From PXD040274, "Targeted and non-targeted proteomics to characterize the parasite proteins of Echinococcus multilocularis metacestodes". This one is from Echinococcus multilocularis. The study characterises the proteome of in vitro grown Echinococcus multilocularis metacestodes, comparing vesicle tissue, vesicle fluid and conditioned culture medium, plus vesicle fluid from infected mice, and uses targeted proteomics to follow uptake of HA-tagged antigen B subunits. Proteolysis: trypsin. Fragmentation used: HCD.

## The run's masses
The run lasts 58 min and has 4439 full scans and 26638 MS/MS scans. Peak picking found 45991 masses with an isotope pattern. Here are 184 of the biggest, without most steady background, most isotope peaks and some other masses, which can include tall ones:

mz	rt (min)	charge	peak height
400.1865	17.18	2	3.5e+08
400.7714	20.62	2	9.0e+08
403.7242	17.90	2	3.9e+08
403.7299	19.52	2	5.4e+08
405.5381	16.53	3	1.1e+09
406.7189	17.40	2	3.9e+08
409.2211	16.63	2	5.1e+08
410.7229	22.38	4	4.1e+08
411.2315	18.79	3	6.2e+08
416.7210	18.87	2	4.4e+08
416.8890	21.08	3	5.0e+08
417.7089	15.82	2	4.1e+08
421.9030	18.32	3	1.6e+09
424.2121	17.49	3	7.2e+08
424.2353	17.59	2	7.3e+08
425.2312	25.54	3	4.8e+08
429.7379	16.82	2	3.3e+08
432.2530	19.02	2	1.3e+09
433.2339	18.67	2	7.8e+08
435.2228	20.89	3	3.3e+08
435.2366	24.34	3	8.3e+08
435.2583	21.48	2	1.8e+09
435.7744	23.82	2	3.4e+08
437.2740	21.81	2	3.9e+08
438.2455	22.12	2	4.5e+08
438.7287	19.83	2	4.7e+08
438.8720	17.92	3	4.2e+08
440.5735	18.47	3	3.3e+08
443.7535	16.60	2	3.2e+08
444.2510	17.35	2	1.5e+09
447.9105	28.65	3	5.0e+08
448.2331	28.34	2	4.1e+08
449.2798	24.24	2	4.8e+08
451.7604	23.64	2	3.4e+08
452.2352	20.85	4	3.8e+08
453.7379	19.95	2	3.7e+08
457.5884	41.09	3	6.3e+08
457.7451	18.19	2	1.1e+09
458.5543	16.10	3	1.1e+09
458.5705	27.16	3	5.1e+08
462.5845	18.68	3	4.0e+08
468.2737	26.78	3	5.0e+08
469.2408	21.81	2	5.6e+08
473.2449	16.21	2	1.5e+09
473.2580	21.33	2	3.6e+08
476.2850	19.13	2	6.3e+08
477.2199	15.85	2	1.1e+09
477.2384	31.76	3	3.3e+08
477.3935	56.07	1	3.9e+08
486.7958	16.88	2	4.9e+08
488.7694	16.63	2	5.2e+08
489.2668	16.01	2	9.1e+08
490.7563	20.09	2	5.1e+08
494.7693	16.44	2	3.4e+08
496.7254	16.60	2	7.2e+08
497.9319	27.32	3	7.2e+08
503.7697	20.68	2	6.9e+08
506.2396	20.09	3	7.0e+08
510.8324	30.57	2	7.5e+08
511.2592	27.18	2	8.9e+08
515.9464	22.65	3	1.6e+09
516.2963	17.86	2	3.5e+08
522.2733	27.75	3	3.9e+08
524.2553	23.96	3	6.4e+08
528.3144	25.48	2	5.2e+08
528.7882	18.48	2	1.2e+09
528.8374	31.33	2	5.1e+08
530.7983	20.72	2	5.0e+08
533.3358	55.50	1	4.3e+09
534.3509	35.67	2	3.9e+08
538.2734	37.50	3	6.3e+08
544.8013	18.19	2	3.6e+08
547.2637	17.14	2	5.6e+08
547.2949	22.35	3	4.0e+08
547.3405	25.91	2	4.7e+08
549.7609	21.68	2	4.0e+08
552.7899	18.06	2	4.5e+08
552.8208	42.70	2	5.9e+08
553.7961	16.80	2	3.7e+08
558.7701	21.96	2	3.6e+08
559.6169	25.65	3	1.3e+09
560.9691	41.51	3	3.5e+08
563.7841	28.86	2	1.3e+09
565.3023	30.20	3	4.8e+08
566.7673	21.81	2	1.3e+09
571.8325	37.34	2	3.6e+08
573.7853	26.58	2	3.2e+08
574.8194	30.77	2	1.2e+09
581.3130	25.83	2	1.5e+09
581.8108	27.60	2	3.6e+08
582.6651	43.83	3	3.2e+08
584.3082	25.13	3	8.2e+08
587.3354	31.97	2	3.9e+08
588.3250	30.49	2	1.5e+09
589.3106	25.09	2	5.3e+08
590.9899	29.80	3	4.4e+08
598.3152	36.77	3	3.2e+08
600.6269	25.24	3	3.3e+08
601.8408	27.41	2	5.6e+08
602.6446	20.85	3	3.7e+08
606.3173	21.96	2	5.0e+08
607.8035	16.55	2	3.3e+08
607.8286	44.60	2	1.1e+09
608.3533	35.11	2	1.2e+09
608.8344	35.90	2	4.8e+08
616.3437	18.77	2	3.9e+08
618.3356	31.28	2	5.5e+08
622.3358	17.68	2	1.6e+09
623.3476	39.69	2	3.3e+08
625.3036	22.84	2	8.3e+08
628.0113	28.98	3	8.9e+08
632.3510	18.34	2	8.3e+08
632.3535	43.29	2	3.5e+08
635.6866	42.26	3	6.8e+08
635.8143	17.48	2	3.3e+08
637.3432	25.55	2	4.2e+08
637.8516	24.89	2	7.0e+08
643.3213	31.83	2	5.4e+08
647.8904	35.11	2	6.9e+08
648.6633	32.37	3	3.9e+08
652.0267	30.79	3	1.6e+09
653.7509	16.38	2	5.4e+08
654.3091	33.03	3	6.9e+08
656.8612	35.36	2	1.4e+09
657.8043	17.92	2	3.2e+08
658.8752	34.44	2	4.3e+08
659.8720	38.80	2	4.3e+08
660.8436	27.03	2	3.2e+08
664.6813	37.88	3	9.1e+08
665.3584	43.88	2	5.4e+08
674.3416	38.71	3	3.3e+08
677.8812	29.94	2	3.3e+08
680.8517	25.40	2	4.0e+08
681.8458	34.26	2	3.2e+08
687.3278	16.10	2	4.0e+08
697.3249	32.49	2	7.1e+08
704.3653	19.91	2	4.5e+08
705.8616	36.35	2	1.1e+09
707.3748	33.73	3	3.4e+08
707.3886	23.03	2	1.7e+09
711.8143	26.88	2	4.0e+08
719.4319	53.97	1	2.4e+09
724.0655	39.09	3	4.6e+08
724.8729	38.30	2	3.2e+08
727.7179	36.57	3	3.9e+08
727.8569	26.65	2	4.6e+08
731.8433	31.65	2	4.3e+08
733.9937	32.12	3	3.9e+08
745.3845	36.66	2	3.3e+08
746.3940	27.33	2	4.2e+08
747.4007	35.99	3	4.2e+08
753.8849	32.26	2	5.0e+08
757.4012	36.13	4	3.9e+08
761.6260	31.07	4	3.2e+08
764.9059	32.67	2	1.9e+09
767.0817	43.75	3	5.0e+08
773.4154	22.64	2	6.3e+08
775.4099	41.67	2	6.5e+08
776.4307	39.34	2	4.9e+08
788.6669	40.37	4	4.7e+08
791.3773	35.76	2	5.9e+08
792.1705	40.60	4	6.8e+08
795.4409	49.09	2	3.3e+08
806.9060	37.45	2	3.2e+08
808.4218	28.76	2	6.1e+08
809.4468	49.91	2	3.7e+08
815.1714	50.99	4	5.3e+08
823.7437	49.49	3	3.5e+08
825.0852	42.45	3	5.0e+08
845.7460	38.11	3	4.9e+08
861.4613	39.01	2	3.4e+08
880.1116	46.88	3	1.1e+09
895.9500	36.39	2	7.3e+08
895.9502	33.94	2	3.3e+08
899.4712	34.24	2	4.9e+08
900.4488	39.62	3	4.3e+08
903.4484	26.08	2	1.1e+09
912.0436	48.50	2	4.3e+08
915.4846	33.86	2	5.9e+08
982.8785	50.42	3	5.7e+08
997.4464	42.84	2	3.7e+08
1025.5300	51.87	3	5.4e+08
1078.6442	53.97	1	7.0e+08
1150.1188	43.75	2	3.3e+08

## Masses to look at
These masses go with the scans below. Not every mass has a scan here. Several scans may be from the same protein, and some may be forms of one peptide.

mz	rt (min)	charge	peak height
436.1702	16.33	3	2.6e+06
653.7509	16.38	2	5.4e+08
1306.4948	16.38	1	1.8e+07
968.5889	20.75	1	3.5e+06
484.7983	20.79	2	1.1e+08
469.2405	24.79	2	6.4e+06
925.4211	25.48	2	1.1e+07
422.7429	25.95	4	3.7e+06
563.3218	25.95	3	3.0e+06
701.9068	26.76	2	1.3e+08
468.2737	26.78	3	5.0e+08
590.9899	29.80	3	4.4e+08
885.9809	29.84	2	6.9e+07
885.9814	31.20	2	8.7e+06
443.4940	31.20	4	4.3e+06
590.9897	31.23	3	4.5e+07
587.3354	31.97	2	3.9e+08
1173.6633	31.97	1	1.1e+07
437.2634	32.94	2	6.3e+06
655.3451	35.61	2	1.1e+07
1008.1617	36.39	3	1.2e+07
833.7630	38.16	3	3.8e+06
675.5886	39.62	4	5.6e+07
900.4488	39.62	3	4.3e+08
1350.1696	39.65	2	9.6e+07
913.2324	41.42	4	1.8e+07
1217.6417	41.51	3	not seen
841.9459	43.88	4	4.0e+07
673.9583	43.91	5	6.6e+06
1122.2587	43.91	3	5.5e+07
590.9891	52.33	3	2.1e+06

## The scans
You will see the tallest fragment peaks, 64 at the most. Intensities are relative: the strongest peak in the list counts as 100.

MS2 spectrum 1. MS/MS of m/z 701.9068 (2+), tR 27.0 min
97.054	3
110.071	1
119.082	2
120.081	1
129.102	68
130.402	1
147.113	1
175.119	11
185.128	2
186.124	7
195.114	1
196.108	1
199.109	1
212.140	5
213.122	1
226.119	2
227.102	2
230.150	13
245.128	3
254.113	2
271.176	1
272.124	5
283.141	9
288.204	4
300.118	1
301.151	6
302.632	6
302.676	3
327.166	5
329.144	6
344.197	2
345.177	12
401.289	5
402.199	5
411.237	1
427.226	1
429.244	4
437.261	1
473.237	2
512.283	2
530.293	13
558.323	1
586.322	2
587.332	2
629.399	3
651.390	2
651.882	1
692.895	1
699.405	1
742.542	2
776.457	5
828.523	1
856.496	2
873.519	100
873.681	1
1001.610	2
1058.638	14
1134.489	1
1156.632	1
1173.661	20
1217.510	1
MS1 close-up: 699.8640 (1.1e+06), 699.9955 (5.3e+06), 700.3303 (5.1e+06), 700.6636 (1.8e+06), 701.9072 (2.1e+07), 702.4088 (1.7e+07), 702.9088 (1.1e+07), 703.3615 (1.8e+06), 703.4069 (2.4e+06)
Match: TKDGKPFVELLR
How sure: 99%
Source protein: Fructose-bisphosphate aldolase (FBPA, Q9GP32)
Annotation:
- 120.081: Imm-F
- 175.119: y1
- 186.124: int(GK)
- 212.140: b2-H2O
- 213.122: b2-NH3
- 230.150: b2
- 245.128: int(PF)
- 271.176: y2-NH3
- 288.204: y2
- 301.151: int(KDG)
- 327.166: b3-H2O
- 344.197: int(PFV)
- 345.177: b3
- 401.289: y3
- 402.199: b4
- 429.244: int(KDGK)
- 437.261: y7++
- 473.237: int(PFVE)
- 512.283: b5-H2O
- 530.293: b5
- 586.322: int(PFVEL)
- 587.332: y10++
- 629.399: y5
- 651.390: y11++
- 692.895: precursor-H2O++
- 699.405: int(PFVELL)
- 776.457: y6
- 856.496: y7-NH3
- 873.519: y7
- 1001.610: y8
- 1058.638: y9
- 1156.632: y10-NH3
- 1173.661: y10

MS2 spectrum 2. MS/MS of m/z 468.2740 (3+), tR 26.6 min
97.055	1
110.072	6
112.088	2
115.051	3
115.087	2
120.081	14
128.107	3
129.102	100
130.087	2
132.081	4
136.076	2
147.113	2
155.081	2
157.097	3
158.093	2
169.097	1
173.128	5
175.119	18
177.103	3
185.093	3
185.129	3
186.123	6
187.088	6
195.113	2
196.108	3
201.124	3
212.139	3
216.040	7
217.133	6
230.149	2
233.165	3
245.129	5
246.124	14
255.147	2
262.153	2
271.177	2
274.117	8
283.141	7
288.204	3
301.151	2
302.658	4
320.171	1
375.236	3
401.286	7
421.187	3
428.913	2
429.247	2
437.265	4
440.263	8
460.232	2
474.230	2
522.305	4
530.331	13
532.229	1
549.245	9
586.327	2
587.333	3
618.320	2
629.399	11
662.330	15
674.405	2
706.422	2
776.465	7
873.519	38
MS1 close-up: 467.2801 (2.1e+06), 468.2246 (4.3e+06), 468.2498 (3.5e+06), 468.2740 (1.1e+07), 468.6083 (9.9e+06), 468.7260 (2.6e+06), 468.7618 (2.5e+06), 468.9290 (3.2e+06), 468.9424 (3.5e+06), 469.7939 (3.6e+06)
Same neutral mass as scan 1, in a different charge state and at about the same time. Recurring here: scan 1's y1, y2, y3, y5, y6, y7, y7++ and y10++.
Match: TKDGKPFVELLR
How sure: 98%
Source protein: Fructose-bisphosphate aldolase (FBPA, Q9GP32)
Annotation:
- 112.088: Imm-R-NH3
- 120.081: Imm-F
- 158.093: y1-NH3
- 175.119: y1
- 212.139: b2-H2O
- 230.149: b2
- 271.177: y2-NH3
- 288.204: y2
- 301.151: int(KDG)
- 401.286: y3
- 429.247: int(KDGK)
- 437.265: y7++
- 530.331: y4
- 586.327: int(PFVEL)
- 587.333: y10++
- 629.399: y5
- 776.465: y6
- 873.519: y7

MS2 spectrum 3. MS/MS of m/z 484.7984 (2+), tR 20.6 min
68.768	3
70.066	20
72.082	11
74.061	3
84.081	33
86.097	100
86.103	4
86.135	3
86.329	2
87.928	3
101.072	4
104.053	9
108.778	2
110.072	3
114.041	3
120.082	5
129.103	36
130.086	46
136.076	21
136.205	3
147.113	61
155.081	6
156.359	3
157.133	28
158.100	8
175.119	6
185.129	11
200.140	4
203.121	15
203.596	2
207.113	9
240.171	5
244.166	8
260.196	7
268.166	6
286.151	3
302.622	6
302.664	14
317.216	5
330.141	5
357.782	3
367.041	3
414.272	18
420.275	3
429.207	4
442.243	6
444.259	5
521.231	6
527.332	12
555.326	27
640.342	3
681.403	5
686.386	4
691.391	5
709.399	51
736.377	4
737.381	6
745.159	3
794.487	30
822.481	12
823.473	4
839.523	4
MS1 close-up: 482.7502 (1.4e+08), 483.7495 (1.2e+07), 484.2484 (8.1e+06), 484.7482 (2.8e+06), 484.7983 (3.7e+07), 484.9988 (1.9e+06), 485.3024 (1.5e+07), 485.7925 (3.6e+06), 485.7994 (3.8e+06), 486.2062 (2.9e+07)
Match: ERGVLPGIK
How sure: 99%
Source protein: Fructose-bisphosphate aldolase (FBPA, Q9GP32)
Annotation:
- 70.066: Imm-P
- 72.082: Imm-V
- 84.081: Imm-K-NH3
- 86.097: Imm-L/I
- 129.103: y1-H2O
- 130.086: y1-NH3
- 147.113: y1
- 155.081: int(PG)
- 260.196: y2
- 268.166: int(LPG)
- 286.151: b2
- 317.216: y3
- 414.272: y4
- 420.275: y8++
- 442.243: b4
- 527.332: a5
- 555.326: b5
- 681.403: a7
- 691.391: b7-H2O
- 709.399: b7
- 794.487: a8
- 822.481: b8

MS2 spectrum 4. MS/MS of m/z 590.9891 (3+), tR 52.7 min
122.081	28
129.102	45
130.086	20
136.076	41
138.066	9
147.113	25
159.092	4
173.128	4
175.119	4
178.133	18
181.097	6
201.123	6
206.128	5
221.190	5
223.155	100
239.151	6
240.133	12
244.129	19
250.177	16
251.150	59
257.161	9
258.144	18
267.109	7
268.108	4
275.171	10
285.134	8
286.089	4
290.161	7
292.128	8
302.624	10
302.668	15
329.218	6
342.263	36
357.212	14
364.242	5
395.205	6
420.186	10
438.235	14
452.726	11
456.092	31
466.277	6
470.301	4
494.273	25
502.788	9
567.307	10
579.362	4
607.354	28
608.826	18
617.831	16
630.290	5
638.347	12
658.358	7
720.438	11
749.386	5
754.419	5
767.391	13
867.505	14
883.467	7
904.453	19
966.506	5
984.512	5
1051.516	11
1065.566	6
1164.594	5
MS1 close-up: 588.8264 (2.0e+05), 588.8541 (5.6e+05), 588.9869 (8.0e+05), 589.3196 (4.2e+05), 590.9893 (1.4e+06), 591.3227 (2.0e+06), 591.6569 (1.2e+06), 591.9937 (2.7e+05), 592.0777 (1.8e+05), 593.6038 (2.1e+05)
Match: HISGVILFHETVYQK
How sure: 99%
Source protein: Fructose-bisphosphate aldolase (FBPA, Q9GP32)
Annotation:
- 129.102: y1-H2O
- 130.086: y1-NH3
- 136.076: Imm-Y
- 147.113: y1
- 173.128: int(IS-CO)
- 201.123: int(IS)
- 223.155: a2
- 244.129: int(SGV)
- 251.150: b2
- 257.161: y2-H2O
- 258.144: y2-NH3
- 267.109: int(HE)
- 275.171: y2
- 285.134: int(FH)
- 292.128: int(YQ)
- 357.212: int(ISGV)
- 395.205: b4
- 438.235: y3
- 452.726: y7++
- 466.277: a5
- 494.273: b5
- 502.788: b9++
- 567.307: b10++
- 579.362: a6
- 607.354: b6
- 608.826: b11-H2O++
- 617.831: b11++
- 638.347: y5
- 658.358: b12-H2O++
- 720.438: b7
- 749.386: y6-H2O
- 767.391: y6
- 867.505: b8
- 904.453: y7
- 1051.516: y8
- 1164.594: y9

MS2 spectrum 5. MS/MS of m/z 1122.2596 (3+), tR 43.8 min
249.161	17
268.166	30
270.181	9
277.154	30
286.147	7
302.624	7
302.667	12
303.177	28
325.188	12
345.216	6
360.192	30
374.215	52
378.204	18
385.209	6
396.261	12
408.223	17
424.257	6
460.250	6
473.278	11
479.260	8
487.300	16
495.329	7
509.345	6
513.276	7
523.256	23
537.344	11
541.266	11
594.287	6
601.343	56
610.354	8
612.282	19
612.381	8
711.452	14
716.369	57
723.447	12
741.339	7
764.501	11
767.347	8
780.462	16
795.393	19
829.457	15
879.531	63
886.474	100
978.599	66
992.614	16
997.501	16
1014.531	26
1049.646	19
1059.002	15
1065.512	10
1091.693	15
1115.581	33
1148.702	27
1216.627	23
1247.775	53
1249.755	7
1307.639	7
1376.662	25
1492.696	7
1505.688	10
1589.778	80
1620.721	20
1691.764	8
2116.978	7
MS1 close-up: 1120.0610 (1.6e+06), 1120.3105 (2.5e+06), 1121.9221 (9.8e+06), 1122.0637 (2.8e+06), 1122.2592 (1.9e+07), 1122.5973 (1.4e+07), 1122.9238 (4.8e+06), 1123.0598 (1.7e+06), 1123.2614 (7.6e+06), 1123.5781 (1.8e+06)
Match: GVLPGIKVDLGVVPLGGTADEC(+57.02)TTQGLDNLAQR via the M+1 peak
How sure: 99%
Source protein: Fructose-bisphosphate aldolase (FBPA, Q9GP32)
Annotation:
- 268.166: int(LPG)
- 270.181: b3
- 286.147: y2-NH3
- 303.177: y2
- 325.188: int(PLGG)
- 374.215: y3
- 385.209: int(VDLG)
- 396.261: a5
- 424.257: b5
- 487.300: y4
- 495.329: int(PGIKV)
- 509.345: a6
- 537.344: b6
- 601.343: y5
- 610.354: int(PGIKVD)
- 716.369: y6
- 764.501: b8
- 829.457: y7
- 879.531: b9
- 886.474: y8
- 992.614: b10
- 997.501: y9-NH3
- 1014.531: y9
- 1049.646: b11
- 1059.002: y20++
- 1115.581: y10
- 1148.702: b12
- 1216.627: y11
- 1247.775: b13
- 1376.662: y12
- 1505.688: y13
- 1620.721: y14
- 1691.764: y15
- 2116.978: y20

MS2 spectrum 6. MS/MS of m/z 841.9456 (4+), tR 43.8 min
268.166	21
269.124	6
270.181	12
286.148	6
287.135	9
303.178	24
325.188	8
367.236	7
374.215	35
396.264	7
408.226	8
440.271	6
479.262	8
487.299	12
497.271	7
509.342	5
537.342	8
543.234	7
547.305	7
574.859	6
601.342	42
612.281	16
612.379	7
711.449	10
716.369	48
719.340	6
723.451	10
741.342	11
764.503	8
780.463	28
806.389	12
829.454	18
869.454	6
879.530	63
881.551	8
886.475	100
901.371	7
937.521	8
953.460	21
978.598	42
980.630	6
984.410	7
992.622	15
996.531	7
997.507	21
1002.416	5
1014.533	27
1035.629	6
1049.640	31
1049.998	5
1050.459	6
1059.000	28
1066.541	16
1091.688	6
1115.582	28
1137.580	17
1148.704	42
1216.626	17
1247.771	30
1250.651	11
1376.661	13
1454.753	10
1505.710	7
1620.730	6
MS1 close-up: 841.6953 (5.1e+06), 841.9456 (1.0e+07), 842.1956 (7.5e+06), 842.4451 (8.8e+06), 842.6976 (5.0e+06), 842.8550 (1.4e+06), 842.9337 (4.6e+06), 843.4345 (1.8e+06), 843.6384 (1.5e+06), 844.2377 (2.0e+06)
Match: GVLPGIKVDLGVVPLGGTADEC(+57.02)TTQGLDNLAQR via the M+1 peak
How sure: 99%
Source protein: Fructose-bisphosphate aldolase (FBPA, Q9GP32)
Annotation:
- 268.166: int(LPG)
- 269.124: int(TQG-H2O)
- 270.181: b3
- 286.148: y2-NH3
- 287.135: int(TQG)
- 303.178: y2
- 325.188: int(PLGG)
- 367.236: b4
- 374.215: y3
- 396.264: int(PGIK)
- 440.271: b9++
- 487.299: y4
- 497.271: int(PLGGTA)
- 509.342: a6
- 537.342: b6
- 574.859: b12++
- 601.342: y5
- 716.369: y6
- 764.503: b8
- 829.454: y7
- 869.454: y8-NH3
- 879.530: b9
- 886.475: y8
- 992.622: b10
- 996.531: y9-H2O
- 997.507: y9-NH3
- 1014.533: y9
- 1049.640: b11
- 1049.998: y20-H2O++
- 1059.000: y20++
- 1115.582: y10
- 1148.704: b12
- 1216.626: y11
- 1247.771: b13
- 1376.661: y12
- 1505.710: y13
- 1620.730: y14

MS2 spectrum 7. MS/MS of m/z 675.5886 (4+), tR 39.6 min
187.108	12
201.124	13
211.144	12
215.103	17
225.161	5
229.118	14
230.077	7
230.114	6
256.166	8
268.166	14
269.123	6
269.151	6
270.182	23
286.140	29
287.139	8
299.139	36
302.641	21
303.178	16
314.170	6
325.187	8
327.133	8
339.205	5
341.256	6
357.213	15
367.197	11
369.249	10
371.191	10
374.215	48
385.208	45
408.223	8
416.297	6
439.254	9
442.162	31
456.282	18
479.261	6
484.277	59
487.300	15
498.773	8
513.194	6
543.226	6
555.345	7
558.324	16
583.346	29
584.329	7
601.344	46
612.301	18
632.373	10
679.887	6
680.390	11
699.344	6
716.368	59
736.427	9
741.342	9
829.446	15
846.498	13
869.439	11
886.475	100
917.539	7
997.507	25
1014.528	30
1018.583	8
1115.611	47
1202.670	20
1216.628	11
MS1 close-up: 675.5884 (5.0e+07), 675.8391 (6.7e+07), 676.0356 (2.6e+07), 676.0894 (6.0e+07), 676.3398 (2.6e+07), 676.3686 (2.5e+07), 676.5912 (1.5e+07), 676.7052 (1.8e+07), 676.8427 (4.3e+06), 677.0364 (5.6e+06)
Match: VDLGVVPLGGTADEC(+57.02)TTQGLDNLAQR
How sure: 99%
Source protein: Fructose-bisphosphate aldolase (FBPA, Q9GP32)
Annotation:
- 187.108: a2
- 201.124: int(DL-CO)
- 211.144: int(PL)
- 215.103: b2
- 229.118: int(DL)
- 230.077: int(DN)
- 230.114: int(TQ)
- 256.166: int(GVV)
- 268.166: int(PLG)
- 270.182: int(LGV)
- 286.140: int(DLG)
- 303.178: y2
- 325.187: int(PLGG)
- 357.213: a4
- 367.197: b4-H2O
- 369.249: int(LGVV)
- 374.215: y3
- 385.208: b4
- 456.282: a5
- 484.277: b5
- 487.300: y4
- 583.346: b6
- 601.344: y5
- 699.344: y6-NH3
- 716.368: y6
- 829.446: y7
- 886.475: y8
- 997.507: y9-NH3
- 1014.528: y9
- 1216.628: y11
Apparently also in the isolation window: YYDILGVSPTATLSEIRK (3+, m/z 676.03): b2 327.133, y3 416.297, b3 442.162, y5 632.373, y8 917.539, y9 1018.583, y11 1202.670

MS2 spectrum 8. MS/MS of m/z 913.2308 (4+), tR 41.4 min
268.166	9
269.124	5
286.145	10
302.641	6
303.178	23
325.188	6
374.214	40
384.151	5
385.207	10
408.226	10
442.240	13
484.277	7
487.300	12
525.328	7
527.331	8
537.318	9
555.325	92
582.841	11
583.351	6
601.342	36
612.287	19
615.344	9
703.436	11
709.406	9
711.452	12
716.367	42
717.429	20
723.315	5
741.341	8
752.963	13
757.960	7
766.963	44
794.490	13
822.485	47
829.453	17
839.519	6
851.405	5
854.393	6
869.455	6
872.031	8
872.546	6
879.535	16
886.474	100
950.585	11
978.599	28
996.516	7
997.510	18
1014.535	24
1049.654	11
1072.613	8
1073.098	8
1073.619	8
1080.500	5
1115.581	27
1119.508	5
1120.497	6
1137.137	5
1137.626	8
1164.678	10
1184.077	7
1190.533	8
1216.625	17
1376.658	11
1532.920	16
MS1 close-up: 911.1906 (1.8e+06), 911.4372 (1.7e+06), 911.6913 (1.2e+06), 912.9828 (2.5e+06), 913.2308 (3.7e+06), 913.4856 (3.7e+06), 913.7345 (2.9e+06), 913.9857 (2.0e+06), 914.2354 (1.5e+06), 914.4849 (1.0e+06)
Match: ERGVLPGIKVDLGVVPLGGTADEC(+57.02)TTQGLDNLAQR via the M+1 peak
How sure: 99%
Source protein: Fructose-bisphosphate aldolase (FBPA, Q9GP32)
Annotation:
- 268.166: int(LPG)
- 269.124: b2-NH3
- 303.178: y2
- 325.188: int(PLGG)
- 374.214: y3
- 385.207: int(VDLG)
- 442.240: b4
- 487.300: y4
- 525.328: b10++
- 527.331: a5
- 537.318: b5-H2O
- 555.325: b5
- 582.841: b11++
- 601.342: y5
- 709.406: b7
- 716.367: y6
- 717.429: b14++
- 757.960: b15-H2O++
- 766.963: b15++
- 794.490: a8
- 822.485: b8
- 829.453: y7
- 869.455: y8-NH3
- 872.031: b17++
- 886.474: y8
- 950.585: b9
- 996.516: y9-H2O
- 997.510: y9-NH3
- 1014.535: y9
- 1049.654: b10
- 1072.613: b22++
- 1115.581: y10
- 1137.137: b23++
- 1164.678: b11
- 1216.625: y11
- 1376.658: y12
- 1532.920: b15

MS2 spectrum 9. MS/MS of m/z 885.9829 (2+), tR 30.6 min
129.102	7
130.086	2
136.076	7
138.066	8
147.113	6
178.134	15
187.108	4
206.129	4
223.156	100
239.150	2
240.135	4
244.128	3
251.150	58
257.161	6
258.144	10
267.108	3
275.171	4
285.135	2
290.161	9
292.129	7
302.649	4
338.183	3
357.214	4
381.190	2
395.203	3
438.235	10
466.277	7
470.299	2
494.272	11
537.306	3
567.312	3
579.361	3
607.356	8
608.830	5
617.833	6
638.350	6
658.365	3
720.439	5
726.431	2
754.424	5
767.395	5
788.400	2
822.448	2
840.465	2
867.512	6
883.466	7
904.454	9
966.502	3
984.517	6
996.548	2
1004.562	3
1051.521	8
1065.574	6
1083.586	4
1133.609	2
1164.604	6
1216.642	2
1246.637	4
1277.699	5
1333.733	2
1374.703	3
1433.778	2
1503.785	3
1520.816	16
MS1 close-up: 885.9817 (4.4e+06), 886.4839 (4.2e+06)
Same neutral mass as scan 4, at another charge, but 22 min earlier. Recurring here: scan 4's y1, y2, y3, y5, y6, y7, y8 and y9.
Match: HISGVILFHETVYQK
How sure: 99%
Source protein: Fructose-bisphosphate aldolase (FBPA, Q9GP32)
Annotation:
- 129.102: y1-H2O
- 130.086: y1-NH3
- 136.076: Imm-Y
- 147.113: y1
- 223.156: a2
- 244.128: int(SGV)
- 251.150: b2
- 257.161: y2-H2O
- 258.144: y2-NH3
- 267.108: int(HE)
- 275.171: y2
- 285.135: int(FH)
- 292.129: int(YQ)
- 338.183: b3
- 357.214: int(ISGV)
- 395.203: b4
- 438.235: y3
- 466.277: a5
- 494.272: b5
- 537.306: y4
- 567.312: b10++
- 579.361: a6
- 607.356: b6
- 608.830: b11-H2O++
- 617.833: b11++
- 638.350: y5
- 658.365: b12-H2O++
- 720.439: b7
- 767.395: y6
- 867.512: b8
- 904.454: y7
- 1004.562: b9
- 1051.521: y8
- 1133.609: b10
- 1164.604: y9
- 1216.642: b11-H2O
- 1277.699: y10
- 1333.733: b12
- 1433.778: y12
- 1503.785: y13-NH3
- 1520.816: y13

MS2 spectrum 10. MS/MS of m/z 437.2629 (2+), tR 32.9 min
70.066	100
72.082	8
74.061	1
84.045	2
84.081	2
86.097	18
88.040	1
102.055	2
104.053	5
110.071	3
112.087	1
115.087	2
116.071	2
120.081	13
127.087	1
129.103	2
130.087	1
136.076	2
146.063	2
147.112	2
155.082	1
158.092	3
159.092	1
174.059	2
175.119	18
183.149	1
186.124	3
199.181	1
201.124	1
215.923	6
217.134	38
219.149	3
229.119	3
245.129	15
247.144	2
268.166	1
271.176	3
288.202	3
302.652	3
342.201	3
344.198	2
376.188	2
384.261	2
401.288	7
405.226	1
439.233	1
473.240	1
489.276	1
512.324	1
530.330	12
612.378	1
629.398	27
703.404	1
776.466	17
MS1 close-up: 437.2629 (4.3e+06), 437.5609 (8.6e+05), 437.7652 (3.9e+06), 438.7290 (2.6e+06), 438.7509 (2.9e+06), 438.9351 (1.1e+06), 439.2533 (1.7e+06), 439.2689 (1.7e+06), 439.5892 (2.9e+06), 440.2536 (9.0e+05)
Compared with scan 1, this peptide measures about 529.29 Da lighter. The peaks in common include that scan's y1, y2, y3, y5 and y6.
Match: PFVELLR
How sure: 99%
Source protein: Fructose-bisphosphate aldolase (FBPA, Q9GP32)
Annotation:
- 70.066: Imm-P
- 72.082: Imm-V
- 84.045: Imm-E-H2O
- 86.097: Imm-L/I
- 102.055: Imm-E
- 112.087: Imm-R-NH3
- 120.081: Imm-F
- 158.092: y1-NH3
- 175.119: y1
- 201.124: int(VE-CO)
- 217.134: a2
- 219.149: int(FV-CO)
- 229.119: int(VE)
- 245.129: b2
- 247.144: int(FV)
- 271.176: y2-NH3
- 288.202: y2
- 342.201: int(VEL)
- 344.198: b3
- 376.188: int(FVE)
- 384.261: y3-NH3
- 401.288: y3
- 473.240: b4
- 512.324: y4-H2O
- 530.330: y4
- 629.398: y5
- 776.466: y6

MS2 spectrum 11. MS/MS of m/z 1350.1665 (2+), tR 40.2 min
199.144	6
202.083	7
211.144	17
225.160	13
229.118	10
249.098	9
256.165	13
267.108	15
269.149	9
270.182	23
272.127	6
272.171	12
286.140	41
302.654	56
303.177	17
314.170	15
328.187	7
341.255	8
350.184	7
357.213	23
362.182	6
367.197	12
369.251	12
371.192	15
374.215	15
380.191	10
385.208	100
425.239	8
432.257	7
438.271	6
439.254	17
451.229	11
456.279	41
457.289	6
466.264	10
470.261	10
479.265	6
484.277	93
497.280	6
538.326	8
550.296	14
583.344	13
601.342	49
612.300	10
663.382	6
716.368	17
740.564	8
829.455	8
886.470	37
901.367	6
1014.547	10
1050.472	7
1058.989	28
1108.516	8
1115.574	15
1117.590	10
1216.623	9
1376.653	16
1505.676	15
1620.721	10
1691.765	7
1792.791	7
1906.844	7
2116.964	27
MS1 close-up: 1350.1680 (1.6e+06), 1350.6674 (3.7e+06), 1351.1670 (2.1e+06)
The same neutral mass as scan 7, at another charge. Recurring here: that scan's y2, y3, y5, y6, y7, y8, y9 and y11.
Match: VDLGVVPLGGTADEC(+57.02)TTQGLDNLAQR
How sure: 99%
Source protein: Fructose-bisphosphate aldolase (FBPA, Q9GP32)
Annotation:
- 199.144: int(VV)
- 211.144: int(PL)
- 229.118: int(DL)
- 256.165: int(GVV)
- 270.182: int(LGV)
- 286.140: int(DLG)
- 303.177: y2
- 328.187: b3
- 357.213: a4
- 367.197: b4-H2O
- 369.251: int(LGVV)
- 374.215: y3
- 385.208: b4
- 456.279: a5
- 466.264: b5-H2O
- 484.277: b5
- 583.344: b6
- 601.342: y5
- 716.368: y6
- 829.455: y7
- 886.470: y8
- 1014.547: y9
- 1050.472: y20-NH3++
- 1058.989: y20++
- 1108.516: y21++
- 1115.574: y10
- 1216.623: y11
- 1376.653: y12
- 1505.676: y13
- 1620.721: y14
- 1691.765: y15
- 1792.791: y16
- 1906.844: y18
- 2116.964: y20

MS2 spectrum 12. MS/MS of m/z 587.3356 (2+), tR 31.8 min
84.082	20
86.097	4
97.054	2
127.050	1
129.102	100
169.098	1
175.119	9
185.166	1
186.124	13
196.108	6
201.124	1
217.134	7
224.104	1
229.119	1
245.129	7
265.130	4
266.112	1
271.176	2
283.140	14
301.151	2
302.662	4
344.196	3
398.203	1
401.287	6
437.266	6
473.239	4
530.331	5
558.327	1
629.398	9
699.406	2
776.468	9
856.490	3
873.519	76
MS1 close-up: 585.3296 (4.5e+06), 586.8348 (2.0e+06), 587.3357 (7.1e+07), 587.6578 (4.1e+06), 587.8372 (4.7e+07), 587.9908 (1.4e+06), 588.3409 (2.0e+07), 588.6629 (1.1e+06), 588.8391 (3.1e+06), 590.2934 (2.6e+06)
Relative to scan 1, the neutral mass is about 229.14 Da lighter. Recurring here: scan 1's y1, y3, y5, y6, y7 and y7++. Shifted by that mass: scan 1's b5 to 301.151 (b3 here).
Match: DGKPFVELLR
How sure: 99%
Source protein: Fructose-bisphosphate aldolase (FBPA, Q9GP32)
Annotation:
- 84.082: Imm-K-NH3
- 86.097: Imm-L/I
- 175.119: y1
- 186.124: int(GK)
- 201.124: int(VE-CO)
- 217.134: int(PF-CO)
- 229.119: int(VE)
- 245.129: int(PF)
- 271.176: y2-NH3
- 283.140: b3-H2O
- 301.151: b3
- 344.196: int(PFV)
- 398.203: b4
- 401.287: y3
- 437.266: y7++
- 473.239: int(PFVE)
- 530.331: y4
- 629.398: y5
- 699.406: int(PFVELL)
- 776.468: y6
- 856.490: y7-NH3
- 873.519: y7

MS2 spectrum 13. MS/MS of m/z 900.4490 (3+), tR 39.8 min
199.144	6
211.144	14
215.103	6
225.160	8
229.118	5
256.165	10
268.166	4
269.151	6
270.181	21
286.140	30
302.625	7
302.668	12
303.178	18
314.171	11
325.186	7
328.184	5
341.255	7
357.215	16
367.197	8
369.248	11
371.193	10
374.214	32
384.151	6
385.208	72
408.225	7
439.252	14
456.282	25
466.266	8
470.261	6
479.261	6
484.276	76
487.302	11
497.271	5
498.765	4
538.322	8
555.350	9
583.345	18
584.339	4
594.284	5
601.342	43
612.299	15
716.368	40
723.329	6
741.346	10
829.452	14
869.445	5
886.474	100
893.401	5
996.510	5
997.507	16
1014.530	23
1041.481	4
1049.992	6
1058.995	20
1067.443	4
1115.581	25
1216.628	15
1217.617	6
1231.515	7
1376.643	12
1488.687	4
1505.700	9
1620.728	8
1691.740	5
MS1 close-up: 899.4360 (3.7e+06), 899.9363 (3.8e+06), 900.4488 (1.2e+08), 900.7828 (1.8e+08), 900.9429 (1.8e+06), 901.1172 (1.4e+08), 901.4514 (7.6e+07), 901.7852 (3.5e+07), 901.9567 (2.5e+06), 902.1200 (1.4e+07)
The same neutral mass as scan 7, in a different charge state and at about the same time. Shared peaks include scan 7's y3, y4, y5, y6, y7, y8, y9 and y11.
Match: VDLGVVPLGGTADEC(+57.02)TTQGLDNLAQR
How sure: 99%
Source protein: Fructose-bisphosphate aldolase (FBPA, Q9GP32)
Annotation:
- 199.144: int(VV)
- 211.144: int(PL)
- 215.103: b2
- 229.118: int(DL)
- 256.165: int(GVV)
- 268.166: int(PLG)
- 270.181: int(LGV)
- 286.140: int(DLG)
- 303.178: y2
- 325.186: int(PLGG)
- 328.184: b3
- 357.215: a4
- 367.197: b4-H2O
- 369.248: int(LGVV)
- 374.214: y3
- 385.208: b4
- 456.282: a5
- 466.266: b5-H2O
- 484.276: b5
- 487.302: y4
- 497.271: int(PLGGTA)
- 498.765: y9-H2O++
- 555.350: a6
- 583.345: b6
- 601.342: y5
- 716.368: y6
- 829.452: y7
- 869.445: y8-NH3
- 886.474: y8
- 997.507: y9-NH3
- 1014.530: y9
- 1049.992: y20-H2O++
- 1058.995: y20++
- 1115.581: y10
- 1216.628: y11
- 1488.687: y13-NH3
- 1505.700: y13
- 1620.728: y14

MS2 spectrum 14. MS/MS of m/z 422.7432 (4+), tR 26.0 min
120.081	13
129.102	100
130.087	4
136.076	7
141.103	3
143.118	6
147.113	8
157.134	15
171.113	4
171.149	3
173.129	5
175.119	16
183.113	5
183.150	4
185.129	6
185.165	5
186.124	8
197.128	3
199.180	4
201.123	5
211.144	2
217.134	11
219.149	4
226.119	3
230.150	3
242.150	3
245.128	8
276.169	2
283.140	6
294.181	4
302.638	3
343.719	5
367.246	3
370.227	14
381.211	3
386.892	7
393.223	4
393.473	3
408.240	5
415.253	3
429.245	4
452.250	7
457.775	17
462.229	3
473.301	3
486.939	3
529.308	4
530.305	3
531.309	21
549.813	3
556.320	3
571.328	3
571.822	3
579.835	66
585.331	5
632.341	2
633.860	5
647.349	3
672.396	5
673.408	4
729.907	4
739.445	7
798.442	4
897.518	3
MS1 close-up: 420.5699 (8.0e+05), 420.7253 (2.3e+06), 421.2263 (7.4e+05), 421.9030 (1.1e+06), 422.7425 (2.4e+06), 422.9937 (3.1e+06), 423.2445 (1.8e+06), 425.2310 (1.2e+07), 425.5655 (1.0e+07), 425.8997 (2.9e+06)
Compared with scan 2, the neutral mass is about 285.14 Da heavier. The peaks in common include scan 2's b2 and y1. Moved by the same mass, divided by the ion's charge: scan 2's y7++ to 579.835 (y9++ here), y10++ to 729.907 (y12++ here).
Match: TKDGKPFVELLRER
How sure: 99%
Source protein: Fructose-bisphosphate aldolase (FBPA, Q9GP32)
Annotation:
- 120.081: Imm-F
- 175.119: y1
- 230.150: b2
- 343.719: y5++
- 386.892: y9+++
- 408.240: y6++
- 429.245: int(KDGK)
- 457.775: y7++
- 486.939: y12+++
- 531.309: y8++
- 556.320: y4-NH3
- 579.835: y9++
- 672.396: y11++
- 729.907: y12++
- 798.442: y6-NH3
- 897.518: y7-NH3

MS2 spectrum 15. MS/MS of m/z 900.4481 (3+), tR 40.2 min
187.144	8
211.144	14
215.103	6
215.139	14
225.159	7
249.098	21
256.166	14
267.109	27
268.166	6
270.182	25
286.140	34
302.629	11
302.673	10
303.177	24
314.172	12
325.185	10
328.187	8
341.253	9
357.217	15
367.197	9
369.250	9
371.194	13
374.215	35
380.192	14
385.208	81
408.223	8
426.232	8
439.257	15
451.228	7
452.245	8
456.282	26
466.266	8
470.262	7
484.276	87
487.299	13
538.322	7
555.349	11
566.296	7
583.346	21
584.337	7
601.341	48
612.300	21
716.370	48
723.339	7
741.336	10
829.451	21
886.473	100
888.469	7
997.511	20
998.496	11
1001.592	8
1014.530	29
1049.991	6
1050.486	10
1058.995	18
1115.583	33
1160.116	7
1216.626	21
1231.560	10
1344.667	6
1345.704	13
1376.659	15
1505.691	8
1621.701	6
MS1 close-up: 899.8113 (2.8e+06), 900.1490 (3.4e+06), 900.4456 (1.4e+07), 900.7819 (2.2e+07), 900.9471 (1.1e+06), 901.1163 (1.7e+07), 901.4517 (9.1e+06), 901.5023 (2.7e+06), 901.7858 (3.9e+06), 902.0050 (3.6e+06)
Same precursor as scan 13 and at about the same time. Shared peaks include that scan's y6, y7, y8, y9, y10, y11, y13 and y20++.
Match: VDLGVVPLGGTADEC(+57.02)TTQGLDNLAQR
How sure: 99%
Source protein: Fructose-bisphosphate aldolase (FBPA, Q9GP32)
Annotation:
- 211.144: int(PL)
- 215.103: b2
- 256.166: int(GVV)
- 268.166: int(PLG)
- 270.182: int(LGV)
- 286.140: int(DLG)
- 303.177: y2
- 325.185: int(PLGG)
- 328.187: b3
- 367.197: b4-H2O
- 369.250: int(LGVV)
- 374.215: y3
- 385.208: b4
- 426.232: int(PLGGT)
- 456.282: a5
- 466.266: b5-H2O
- 484.276: b5
- 487.299: y4
- 555.349: a6
- 583.346: b6
- 601.341: y5
- 716.370: y6
- 829.451: y7
- 886.473: y8
- 997.511: y9-NH3
- 1014.530: y9
- 1049.991: y20-H2O++
- 1050.486: y20-NH3++
- 1058.995: y20++
- 1115.583: y10
- 1216.626: y11
- 1376.659: y12
- 1505.691: y13

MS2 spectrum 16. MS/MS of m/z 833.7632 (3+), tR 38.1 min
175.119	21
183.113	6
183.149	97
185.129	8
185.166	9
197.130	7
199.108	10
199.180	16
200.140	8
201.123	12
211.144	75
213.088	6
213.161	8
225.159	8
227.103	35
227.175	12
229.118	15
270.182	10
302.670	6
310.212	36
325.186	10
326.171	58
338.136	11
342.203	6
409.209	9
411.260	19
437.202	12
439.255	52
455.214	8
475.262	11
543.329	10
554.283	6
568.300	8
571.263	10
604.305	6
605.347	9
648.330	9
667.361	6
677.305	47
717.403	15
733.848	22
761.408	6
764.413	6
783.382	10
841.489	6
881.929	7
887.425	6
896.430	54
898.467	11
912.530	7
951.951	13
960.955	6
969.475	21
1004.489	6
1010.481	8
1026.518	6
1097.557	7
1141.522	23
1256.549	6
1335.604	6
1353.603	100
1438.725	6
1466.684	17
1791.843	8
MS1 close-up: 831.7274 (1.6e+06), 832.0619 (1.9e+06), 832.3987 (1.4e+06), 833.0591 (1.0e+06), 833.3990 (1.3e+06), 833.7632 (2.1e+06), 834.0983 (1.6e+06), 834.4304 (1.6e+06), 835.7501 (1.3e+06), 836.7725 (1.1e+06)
Match: GLVPIVEPEVLPDGDHDLETAQR
How sure: 99%
Source protein: Fructose-bisphosphate aldolase (FBPA, Q9GP32)
Annotation:
- 175.119: y1
- 270.182: b3
- 310.212: int(LVP)
- 326.171: int(VEP)
- 342.203: int(IVE)
- 439.255: int(PIVE)
- 455.214: int(VEPE)
- 475.262: y4
- 571.263: y10++
- 604.305: y5
- 677.305: y12++
- 733.848: y13++
- 783.382: y14++
- 887.425: y16-H2O++
- 896.430: y16++
- 951.951: y17-H2O++
- 960.955: y17++
- 969.475: y8
- 1010.481: y18++
- 1141.522: y10
- 1256.549: y11
- 1335.604: y12-H2O
- 1353.603: y12
- 1466.684: y13
- 1791.843: y16

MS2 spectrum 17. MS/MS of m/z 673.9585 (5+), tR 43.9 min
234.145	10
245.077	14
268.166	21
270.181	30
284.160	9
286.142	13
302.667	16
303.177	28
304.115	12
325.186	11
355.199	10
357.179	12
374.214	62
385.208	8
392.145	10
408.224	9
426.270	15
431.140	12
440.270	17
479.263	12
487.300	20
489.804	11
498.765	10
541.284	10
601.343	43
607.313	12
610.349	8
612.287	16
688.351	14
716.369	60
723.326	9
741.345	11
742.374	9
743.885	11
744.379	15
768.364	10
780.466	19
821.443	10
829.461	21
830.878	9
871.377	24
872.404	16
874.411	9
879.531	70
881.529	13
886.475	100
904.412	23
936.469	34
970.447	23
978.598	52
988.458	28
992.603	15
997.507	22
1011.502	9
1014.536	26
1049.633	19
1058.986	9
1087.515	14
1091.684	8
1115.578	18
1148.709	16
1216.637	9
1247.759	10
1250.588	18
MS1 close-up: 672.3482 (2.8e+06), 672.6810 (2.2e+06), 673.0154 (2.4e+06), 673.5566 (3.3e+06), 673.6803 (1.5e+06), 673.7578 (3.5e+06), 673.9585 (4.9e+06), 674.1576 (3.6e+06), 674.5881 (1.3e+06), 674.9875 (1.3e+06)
Match: GVLPGIKVDLGVVPLGGTADEC(+57.02)TTQGLDNLAQR via the M+2 peak
How sure: 99%
Source protein: Fructose-bisphosphate aldolase (FBPA, Q9GP32)
Annotation:
- 245.077: int(DE)
- 268.166: int(LPG)
- 270.181: b3
- 286.142: int(DLG)
- 303.177: y2
- 325.186: int(PLGG)
- 374.214: y3
- 385.208: int(VDLG)
- 440.270: b9++
- 487.300: y4
- 498.765: y9-H2O++
- 601.343: y5
- 716.369: y6
- 829.461: y7
- 879.531: b9
- 886.475: y8
- 992.603: b10
- 997.507: y9-NH3
- 1014.536: y9
- 1049.633: b11
- 1115.578: y10
- 1148.709: b12
- 1216.637: y11
- 1247.759: b13

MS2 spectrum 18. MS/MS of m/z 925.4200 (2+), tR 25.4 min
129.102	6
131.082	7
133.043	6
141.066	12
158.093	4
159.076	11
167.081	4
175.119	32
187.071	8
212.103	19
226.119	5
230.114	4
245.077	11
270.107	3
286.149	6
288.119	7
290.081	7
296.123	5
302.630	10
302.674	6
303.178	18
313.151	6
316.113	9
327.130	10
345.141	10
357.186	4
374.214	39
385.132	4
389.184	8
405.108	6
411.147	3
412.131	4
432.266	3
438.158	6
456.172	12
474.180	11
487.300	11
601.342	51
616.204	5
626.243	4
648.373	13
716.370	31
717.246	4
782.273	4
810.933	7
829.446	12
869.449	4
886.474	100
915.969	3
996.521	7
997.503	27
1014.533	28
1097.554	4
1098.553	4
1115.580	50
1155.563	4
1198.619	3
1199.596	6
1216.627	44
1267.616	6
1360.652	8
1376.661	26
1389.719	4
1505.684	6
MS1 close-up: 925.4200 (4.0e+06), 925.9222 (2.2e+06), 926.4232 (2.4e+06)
Relative to scan 11, this peptide measures about 849.49 Da lighter. Recurring here: scan 11's y5, y6, y7, y8, y9, y10, y11 and y12.
Match: GTADEC(+57.02)TTQGLDNLAQR
How sure: 99%
Source protein: Fructose-bisphosphate aldolase (FBPA, Q9GP32)
Annotation:
- 131.082: a2
- 133.043: Imm-C(cam)
- 141.066: b2-H2O
- 158.093: y1-NH3
- 159.076: b2
- 175.119: y1
- 187.071: int(AD)
- 212.103: b3-H2O
- 230.114: b3
- 245.077: int(DE)
- 270.107: int(TAD-H2O)
- 286.149: y2-NH3
- 288.119: int(TAD)
- 290.081: int(EC(+57.02))
- 303.178: y2
- 316.113: int(ADE)
- 327.130: b4-H2O
- 345.141: b4
- 357.186: y3-NH3
- 374.214: y3
- 405.108: int(DEC(+57.02))
- 456.172: b5-H2O
- 474.180: b5
- 487.300: y4
- 601.342: y5
- 616.204: b6-H2O
- 716.370: y6
- 717.246: b7-H2O
- 829.446: y7
- 869.449: y8-NH3
- 886.474: y8
- 996.521: y9-H2O
- 997.503: y9-NH3
- 1014.533: y9
- 1098.553: y10-NH3
- 1115.580: y10
- 1198.619: y11-H2O
- 1199.596: y11-NH3
- 1216.627: y11
- 1376.661: y12

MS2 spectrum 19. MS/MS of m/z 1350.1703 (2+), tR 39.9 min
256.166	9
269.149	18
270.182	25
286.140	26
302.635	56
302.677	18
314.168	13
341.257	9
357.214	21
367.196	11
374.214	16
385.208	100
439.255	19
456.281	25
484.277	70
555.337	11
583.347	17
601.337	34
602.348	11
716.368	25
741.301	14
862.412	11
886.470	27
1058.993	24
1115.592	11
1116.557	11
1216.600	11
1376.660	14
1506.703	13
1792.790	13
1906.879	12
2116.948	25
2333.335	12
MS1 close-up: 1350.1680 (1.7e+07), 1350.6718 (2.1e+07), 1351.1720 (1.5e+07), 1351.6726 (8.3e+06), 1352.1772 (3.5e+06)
The same neutral mass as scan 7, in a different charge state and at about the same time. Recurring here: scan 7's b4, b5, b6, y3, y5, y6 and y8.
Match: VDLGVVPLGGTADEC(+57.02)TTQGLDNLAQR
How sure: 90%
Source protein: Fructose-bisphosphate aldolase (FBPA, Q9GP32)
Annotation:
- 256.166: int(GVV)
- 270.182: int(LGV)
- 286.140: int(DLG)
- 357.214: a4
- 367.196: b4-H2O
- 374.214: y3
- 385.208: b4
- 456.281: a5
- 484.277: b5
- 583.347: b6
- 601.337: y5
- 716.368: y6
- 886.470: y8
- 1058.993: y20++
- 1115.592: y10
- 1376.660: y12
- 1792.790: y16
- 1906.879: y18

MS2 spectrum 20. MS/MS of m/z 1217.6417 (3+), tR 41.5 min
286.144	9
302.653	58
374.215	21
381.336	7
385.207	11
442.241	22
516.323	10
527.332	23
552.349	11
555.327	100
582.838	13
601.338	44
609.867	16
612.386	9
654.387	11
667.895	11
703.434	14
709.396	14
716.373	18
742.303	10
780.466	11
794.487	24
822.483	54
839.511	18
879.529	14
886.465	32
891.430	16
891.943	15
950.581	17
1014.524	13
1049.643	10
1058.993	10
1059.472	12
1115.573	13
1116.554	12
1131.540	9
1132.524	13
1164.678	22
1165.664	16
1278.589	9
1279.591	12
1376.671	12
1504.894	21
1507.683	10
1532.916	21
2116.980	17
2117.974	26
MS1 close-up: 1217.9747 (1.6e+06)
Match: ERGVLPGIKVDLGVVPLGGTADEC(+57.02)TTQGLDNLAQR via the M+2 peak
How sure: 90%
Source protein: Fructose-bisphosphate aldolase (FBPA, Q9GP32)
Annotation:
- 374.215: y3
- 385.207: int(VDLG)
- 442.241: b4
- 516.323: b10-H2O++
- 527.332: a5
- 555.327: b5
- 582.838: b11++
- 601.338: y5
- 667.895: b13++
- 709.396: b7
- 716.373: y6
- 794.487: a8
- 822.483: b8
- 886.465: y8
- 950.581: b9
- 1014.524: y9
- 1049.643: b10
- 1058.993: y20++
- 1115.573: y10
- 1164.678: b11
- 1376.671: y12
- 1532.916: b15
- 2116.980: y20
- 2117.974: y20 isotope

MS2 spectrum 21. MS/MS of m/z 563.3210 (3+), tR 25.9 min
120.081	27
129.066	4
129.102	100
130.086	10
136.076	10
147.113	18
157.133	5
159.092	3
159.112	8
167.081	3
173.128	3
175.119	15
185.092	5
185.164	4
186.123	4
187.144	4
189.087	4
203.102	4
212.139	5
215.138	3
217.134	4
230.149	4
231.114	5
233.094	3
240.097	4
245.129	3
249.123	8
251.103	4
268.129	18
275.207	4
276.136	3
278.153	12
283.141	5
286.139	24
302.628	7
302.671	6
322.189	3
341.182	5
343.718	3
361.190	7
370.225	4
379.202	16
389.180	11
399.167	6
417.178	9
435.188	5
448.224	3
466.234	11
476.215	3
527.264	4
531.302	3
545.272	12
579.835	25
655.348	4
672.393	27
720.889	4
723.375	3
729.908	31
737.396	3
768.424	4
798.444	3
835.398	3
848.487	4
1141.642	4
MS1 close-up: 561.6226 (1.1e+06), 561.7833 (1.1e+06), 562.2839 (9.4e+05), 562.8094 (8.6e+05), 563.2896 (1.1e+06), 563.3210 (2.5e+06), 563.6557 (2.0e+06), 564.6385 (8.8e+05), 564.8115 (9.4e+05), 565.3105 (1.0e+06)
Same neutral mass as scan 14, at another charge and at about the same time. The peaks in common include scan 14's b2, y1, y5++, y8++, y9++, y11++ and y12++.
Match: TKDGKPFVELLRER
How sure: 90%
Source protein: Fructose-bisphosphate aldolase (FBPA, Q9GP32)
Annotation:
- 120.081: Imm-F
- 175.119: y1
- 212.139: b2-H2O
- 230.149: b2
- 343.718: y5++
- 379.202: b7-NH3++
- 531.302: y8++
- 579.835: y9++
- 672.393: y11++
- 729.908: y12++
- 798.444: y6-NH3
- 1141.642: y9-NH3

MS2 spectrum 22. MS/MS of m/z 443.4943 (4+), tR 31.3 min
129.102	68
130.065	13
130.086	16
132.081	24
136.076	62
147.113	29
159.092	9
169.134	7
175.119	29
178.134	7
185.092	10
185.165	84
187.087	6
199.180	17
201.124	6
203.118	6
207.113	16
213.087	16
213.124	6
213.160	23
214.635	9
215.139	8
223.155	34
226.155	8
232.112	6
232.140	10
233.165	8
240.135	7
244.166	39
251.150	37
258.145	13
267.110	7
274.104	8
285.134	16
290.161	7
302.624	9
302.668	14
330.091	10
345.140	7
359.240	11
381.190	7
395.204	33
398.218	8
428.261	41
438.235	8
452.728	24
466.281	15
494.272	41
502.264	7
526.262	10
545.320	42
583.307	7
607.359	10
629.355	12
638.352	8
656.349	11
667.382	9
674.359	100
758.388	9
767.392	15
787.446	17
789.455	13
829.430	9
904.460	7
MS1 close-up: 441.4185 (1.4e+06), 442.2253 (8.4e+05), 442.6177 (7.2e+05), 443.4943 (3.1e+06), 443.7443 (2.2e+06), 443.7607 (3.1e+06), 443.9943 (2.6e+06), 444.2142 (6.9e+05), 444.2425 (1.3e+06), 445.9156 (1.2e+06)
The same neutral mass as scan 4, at another charge, but 21 min earlier. Recurring here: that scan's b5, b6, y1, y3, y5, y6, y7 and y7++.
Match: HISGVILFHETVYQK
How sure: 99%
Source protein: Fructose-bisphosphate aldolase (FBPA, Q9GP32)
Annotation:
- 129.102: y1-H2O
- 130.086: y1-NH3
- 136.076: Imm-Y
- 147.113: y1
- 223.155: a2
- 251.150: b2
- 258.145: y2-NH3
- 395.204: b4
- 398.218: int(LFH)
- 438.235: y3
- 452.728: y7++
- 466.281: a5
- 494.272: b5
- 526.262: y8++
- 607.359: b6
- 638.352: y5
- 767.392: y6
- 904.460: y7
Apparently also in the isolation window: VIEWALR (2+, m/z 443.76): y1 175.119, b2 213.160, y3 359.240, y4 545.320, y5 674.359, y6 787.446

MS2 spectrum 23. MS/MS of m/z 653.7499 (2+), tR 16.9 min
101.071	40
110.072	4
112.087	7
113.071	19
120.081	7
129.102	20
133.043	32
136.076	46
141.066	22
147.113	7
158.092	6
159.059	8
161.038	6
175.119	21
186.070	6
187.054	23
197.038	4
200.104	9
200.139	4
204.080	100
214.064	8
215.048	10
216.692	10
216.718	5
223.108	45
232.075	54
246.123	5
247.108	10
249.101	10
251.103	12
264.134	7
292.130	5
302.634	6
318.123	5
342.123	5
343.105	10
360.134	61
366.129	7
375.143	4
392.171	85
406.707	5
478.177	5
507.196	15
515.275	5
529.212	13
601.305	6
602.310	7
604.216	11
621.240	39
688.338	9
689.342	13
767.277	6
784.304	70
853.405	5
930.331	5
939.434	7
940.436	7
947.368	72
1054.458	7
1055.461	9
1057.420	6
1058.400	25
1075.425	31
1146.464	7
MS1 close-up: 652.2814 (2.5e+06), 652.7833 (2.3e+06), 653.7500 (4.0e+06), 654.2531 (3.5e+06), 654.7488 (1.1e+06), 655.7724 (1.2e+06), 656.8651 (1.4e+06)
Match: C(+57.02)AQYYNDGC(+57.02)R
How sure: 99%
Source protein: Fructose-bisphosphate aldolase (FBPA, Q9GP32)
Annotation:
- 101.071: Imm-Q
- 112.087: Imm-R-NH3
- 133.043: a1
- 136.076: Imm-Y
- 158.092: y1-NH3
- 175.119: y1
- 200.104: int(AQ)
- 204.080: a2
- 214.064: b2-H2O
- 232.075: b2
- 264.134: int(QY-CO)
- 292.130: int(QY)
- 318.123: y2-NH3
- 342.123: b3-H2O
- 343.105: b3-NH3
- 360.134: b3
- 375.143: y3-NH3
- 392.171: y3
- 507.196: y4
- 529.212: y8-H2O++
- 604.216: y5-NH3
- 621.240: y5
- 767.277: y6-NH3
- 784.304: y6
- 947.368: y7
- 1057.420: y8-H2O
- 1058.400: y8-NH3
- 1075.425: y8
- 1146.464: y9

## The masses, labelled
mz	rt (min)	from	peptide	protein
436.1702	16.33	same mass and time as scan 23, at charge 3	C(+57.02)AQYYNDGC(+57.02)R	FBPA
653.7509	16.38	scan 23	C(+57.02)AQYYNDGC(+57.02)R	FBPA
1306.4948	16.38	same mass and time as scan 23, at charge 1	C(+57.02)AQYYNDGC(+57.02)R	FBPA
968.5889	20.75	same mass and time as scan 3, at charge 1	ERGVLPGIK	FBPA
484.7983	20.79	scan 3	ERGVLPGIK	FBPA
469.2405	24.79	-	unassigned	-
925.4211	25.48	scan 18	GTADEC(+57.02)TTQGLDNLAQR	FBPA
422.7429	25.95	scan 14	TKDGKPFVELLRER	FBPA
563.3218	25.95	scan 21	TKDGKPFVELLRER	FBPA
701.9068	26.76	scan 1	TKDGKPFVELLR	FBPA
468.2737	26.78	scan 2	TKDGKPFVELLR	FBPA
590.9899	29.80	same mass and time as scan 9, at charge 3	HISGVILFHETVYQK	FBPA
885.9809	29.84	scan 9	HISGVILFHETVYQK	FBPA
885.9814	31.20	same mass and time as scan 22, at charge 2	HISGVILFHETVYQK	FBPA
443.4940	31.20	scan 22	HISGVILFHETVYQK	FBPA
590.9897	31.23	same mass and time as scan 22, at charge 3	HISGVILFHETVYQK	FBPA
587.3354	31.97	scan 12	DGKPFVELLR	FBPA
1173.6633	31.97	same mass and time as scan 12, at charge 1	DGKPFVELLR	FBPA
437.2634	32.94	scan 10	PFVELLR	FBPA
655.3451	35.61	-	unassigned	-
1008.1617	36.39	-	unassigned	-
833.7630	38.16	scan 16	GLVPIVEPEVLPDGDHDLETAQR	FBPA
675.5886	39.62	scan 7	VDLGVVPLGGTADEC(+57.02)TTQGLDNLAQR	FBPA
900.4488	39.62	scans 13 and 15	VDLGVVPLGGTADEC(+57.02)TTQGLDNLAQR	FBPA
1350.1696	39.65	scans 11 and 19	VDLGVVPLGGTADEC(+57.02)TTQGLDNLAQR	FBPA
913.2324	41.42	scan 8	ERGVLPGIKVDLGVVPLGGTADEC(+57.02)TTQGLDNLAQR via the M+1 peak	FBPA
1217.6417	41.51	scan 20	ERGVLPGIKVDLGVVPLGGTADEC(+57.02)TTQGLDNLAQR via the M+2 peak	FBPA
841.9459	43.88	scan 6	GVLPGIKVDLGVVPLGGTADEC(+57.02)TTQGLDNLAQR via the M+1 peak	FBPA
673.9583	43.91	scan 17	GVLPGIKVDLGVVPLGGTADEC(+57.02)TTQGLDNLAQR via the M+2 peak	FBPA
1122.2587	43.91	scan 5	GVLPGIKVDLGVVPLGGTADEC(+57.02)TTQGLDNLAQR via the M+1 peak	FBPA
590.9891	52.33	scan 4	HISGVILFHETVYQK	FBPA

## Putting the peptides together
- Scans 1, 2, 3, 4, 5, 6, 7, 8, 9, 10, 11, 12, 13, 14, 15, 16, 17, 18, 19, 20, 21, 22 and 23: 12 peptides of Fructose-bisphosphate aldolase (FBPA, Q9GP32). These scans cover residues 73-144 and 182-204 of its 363 residues.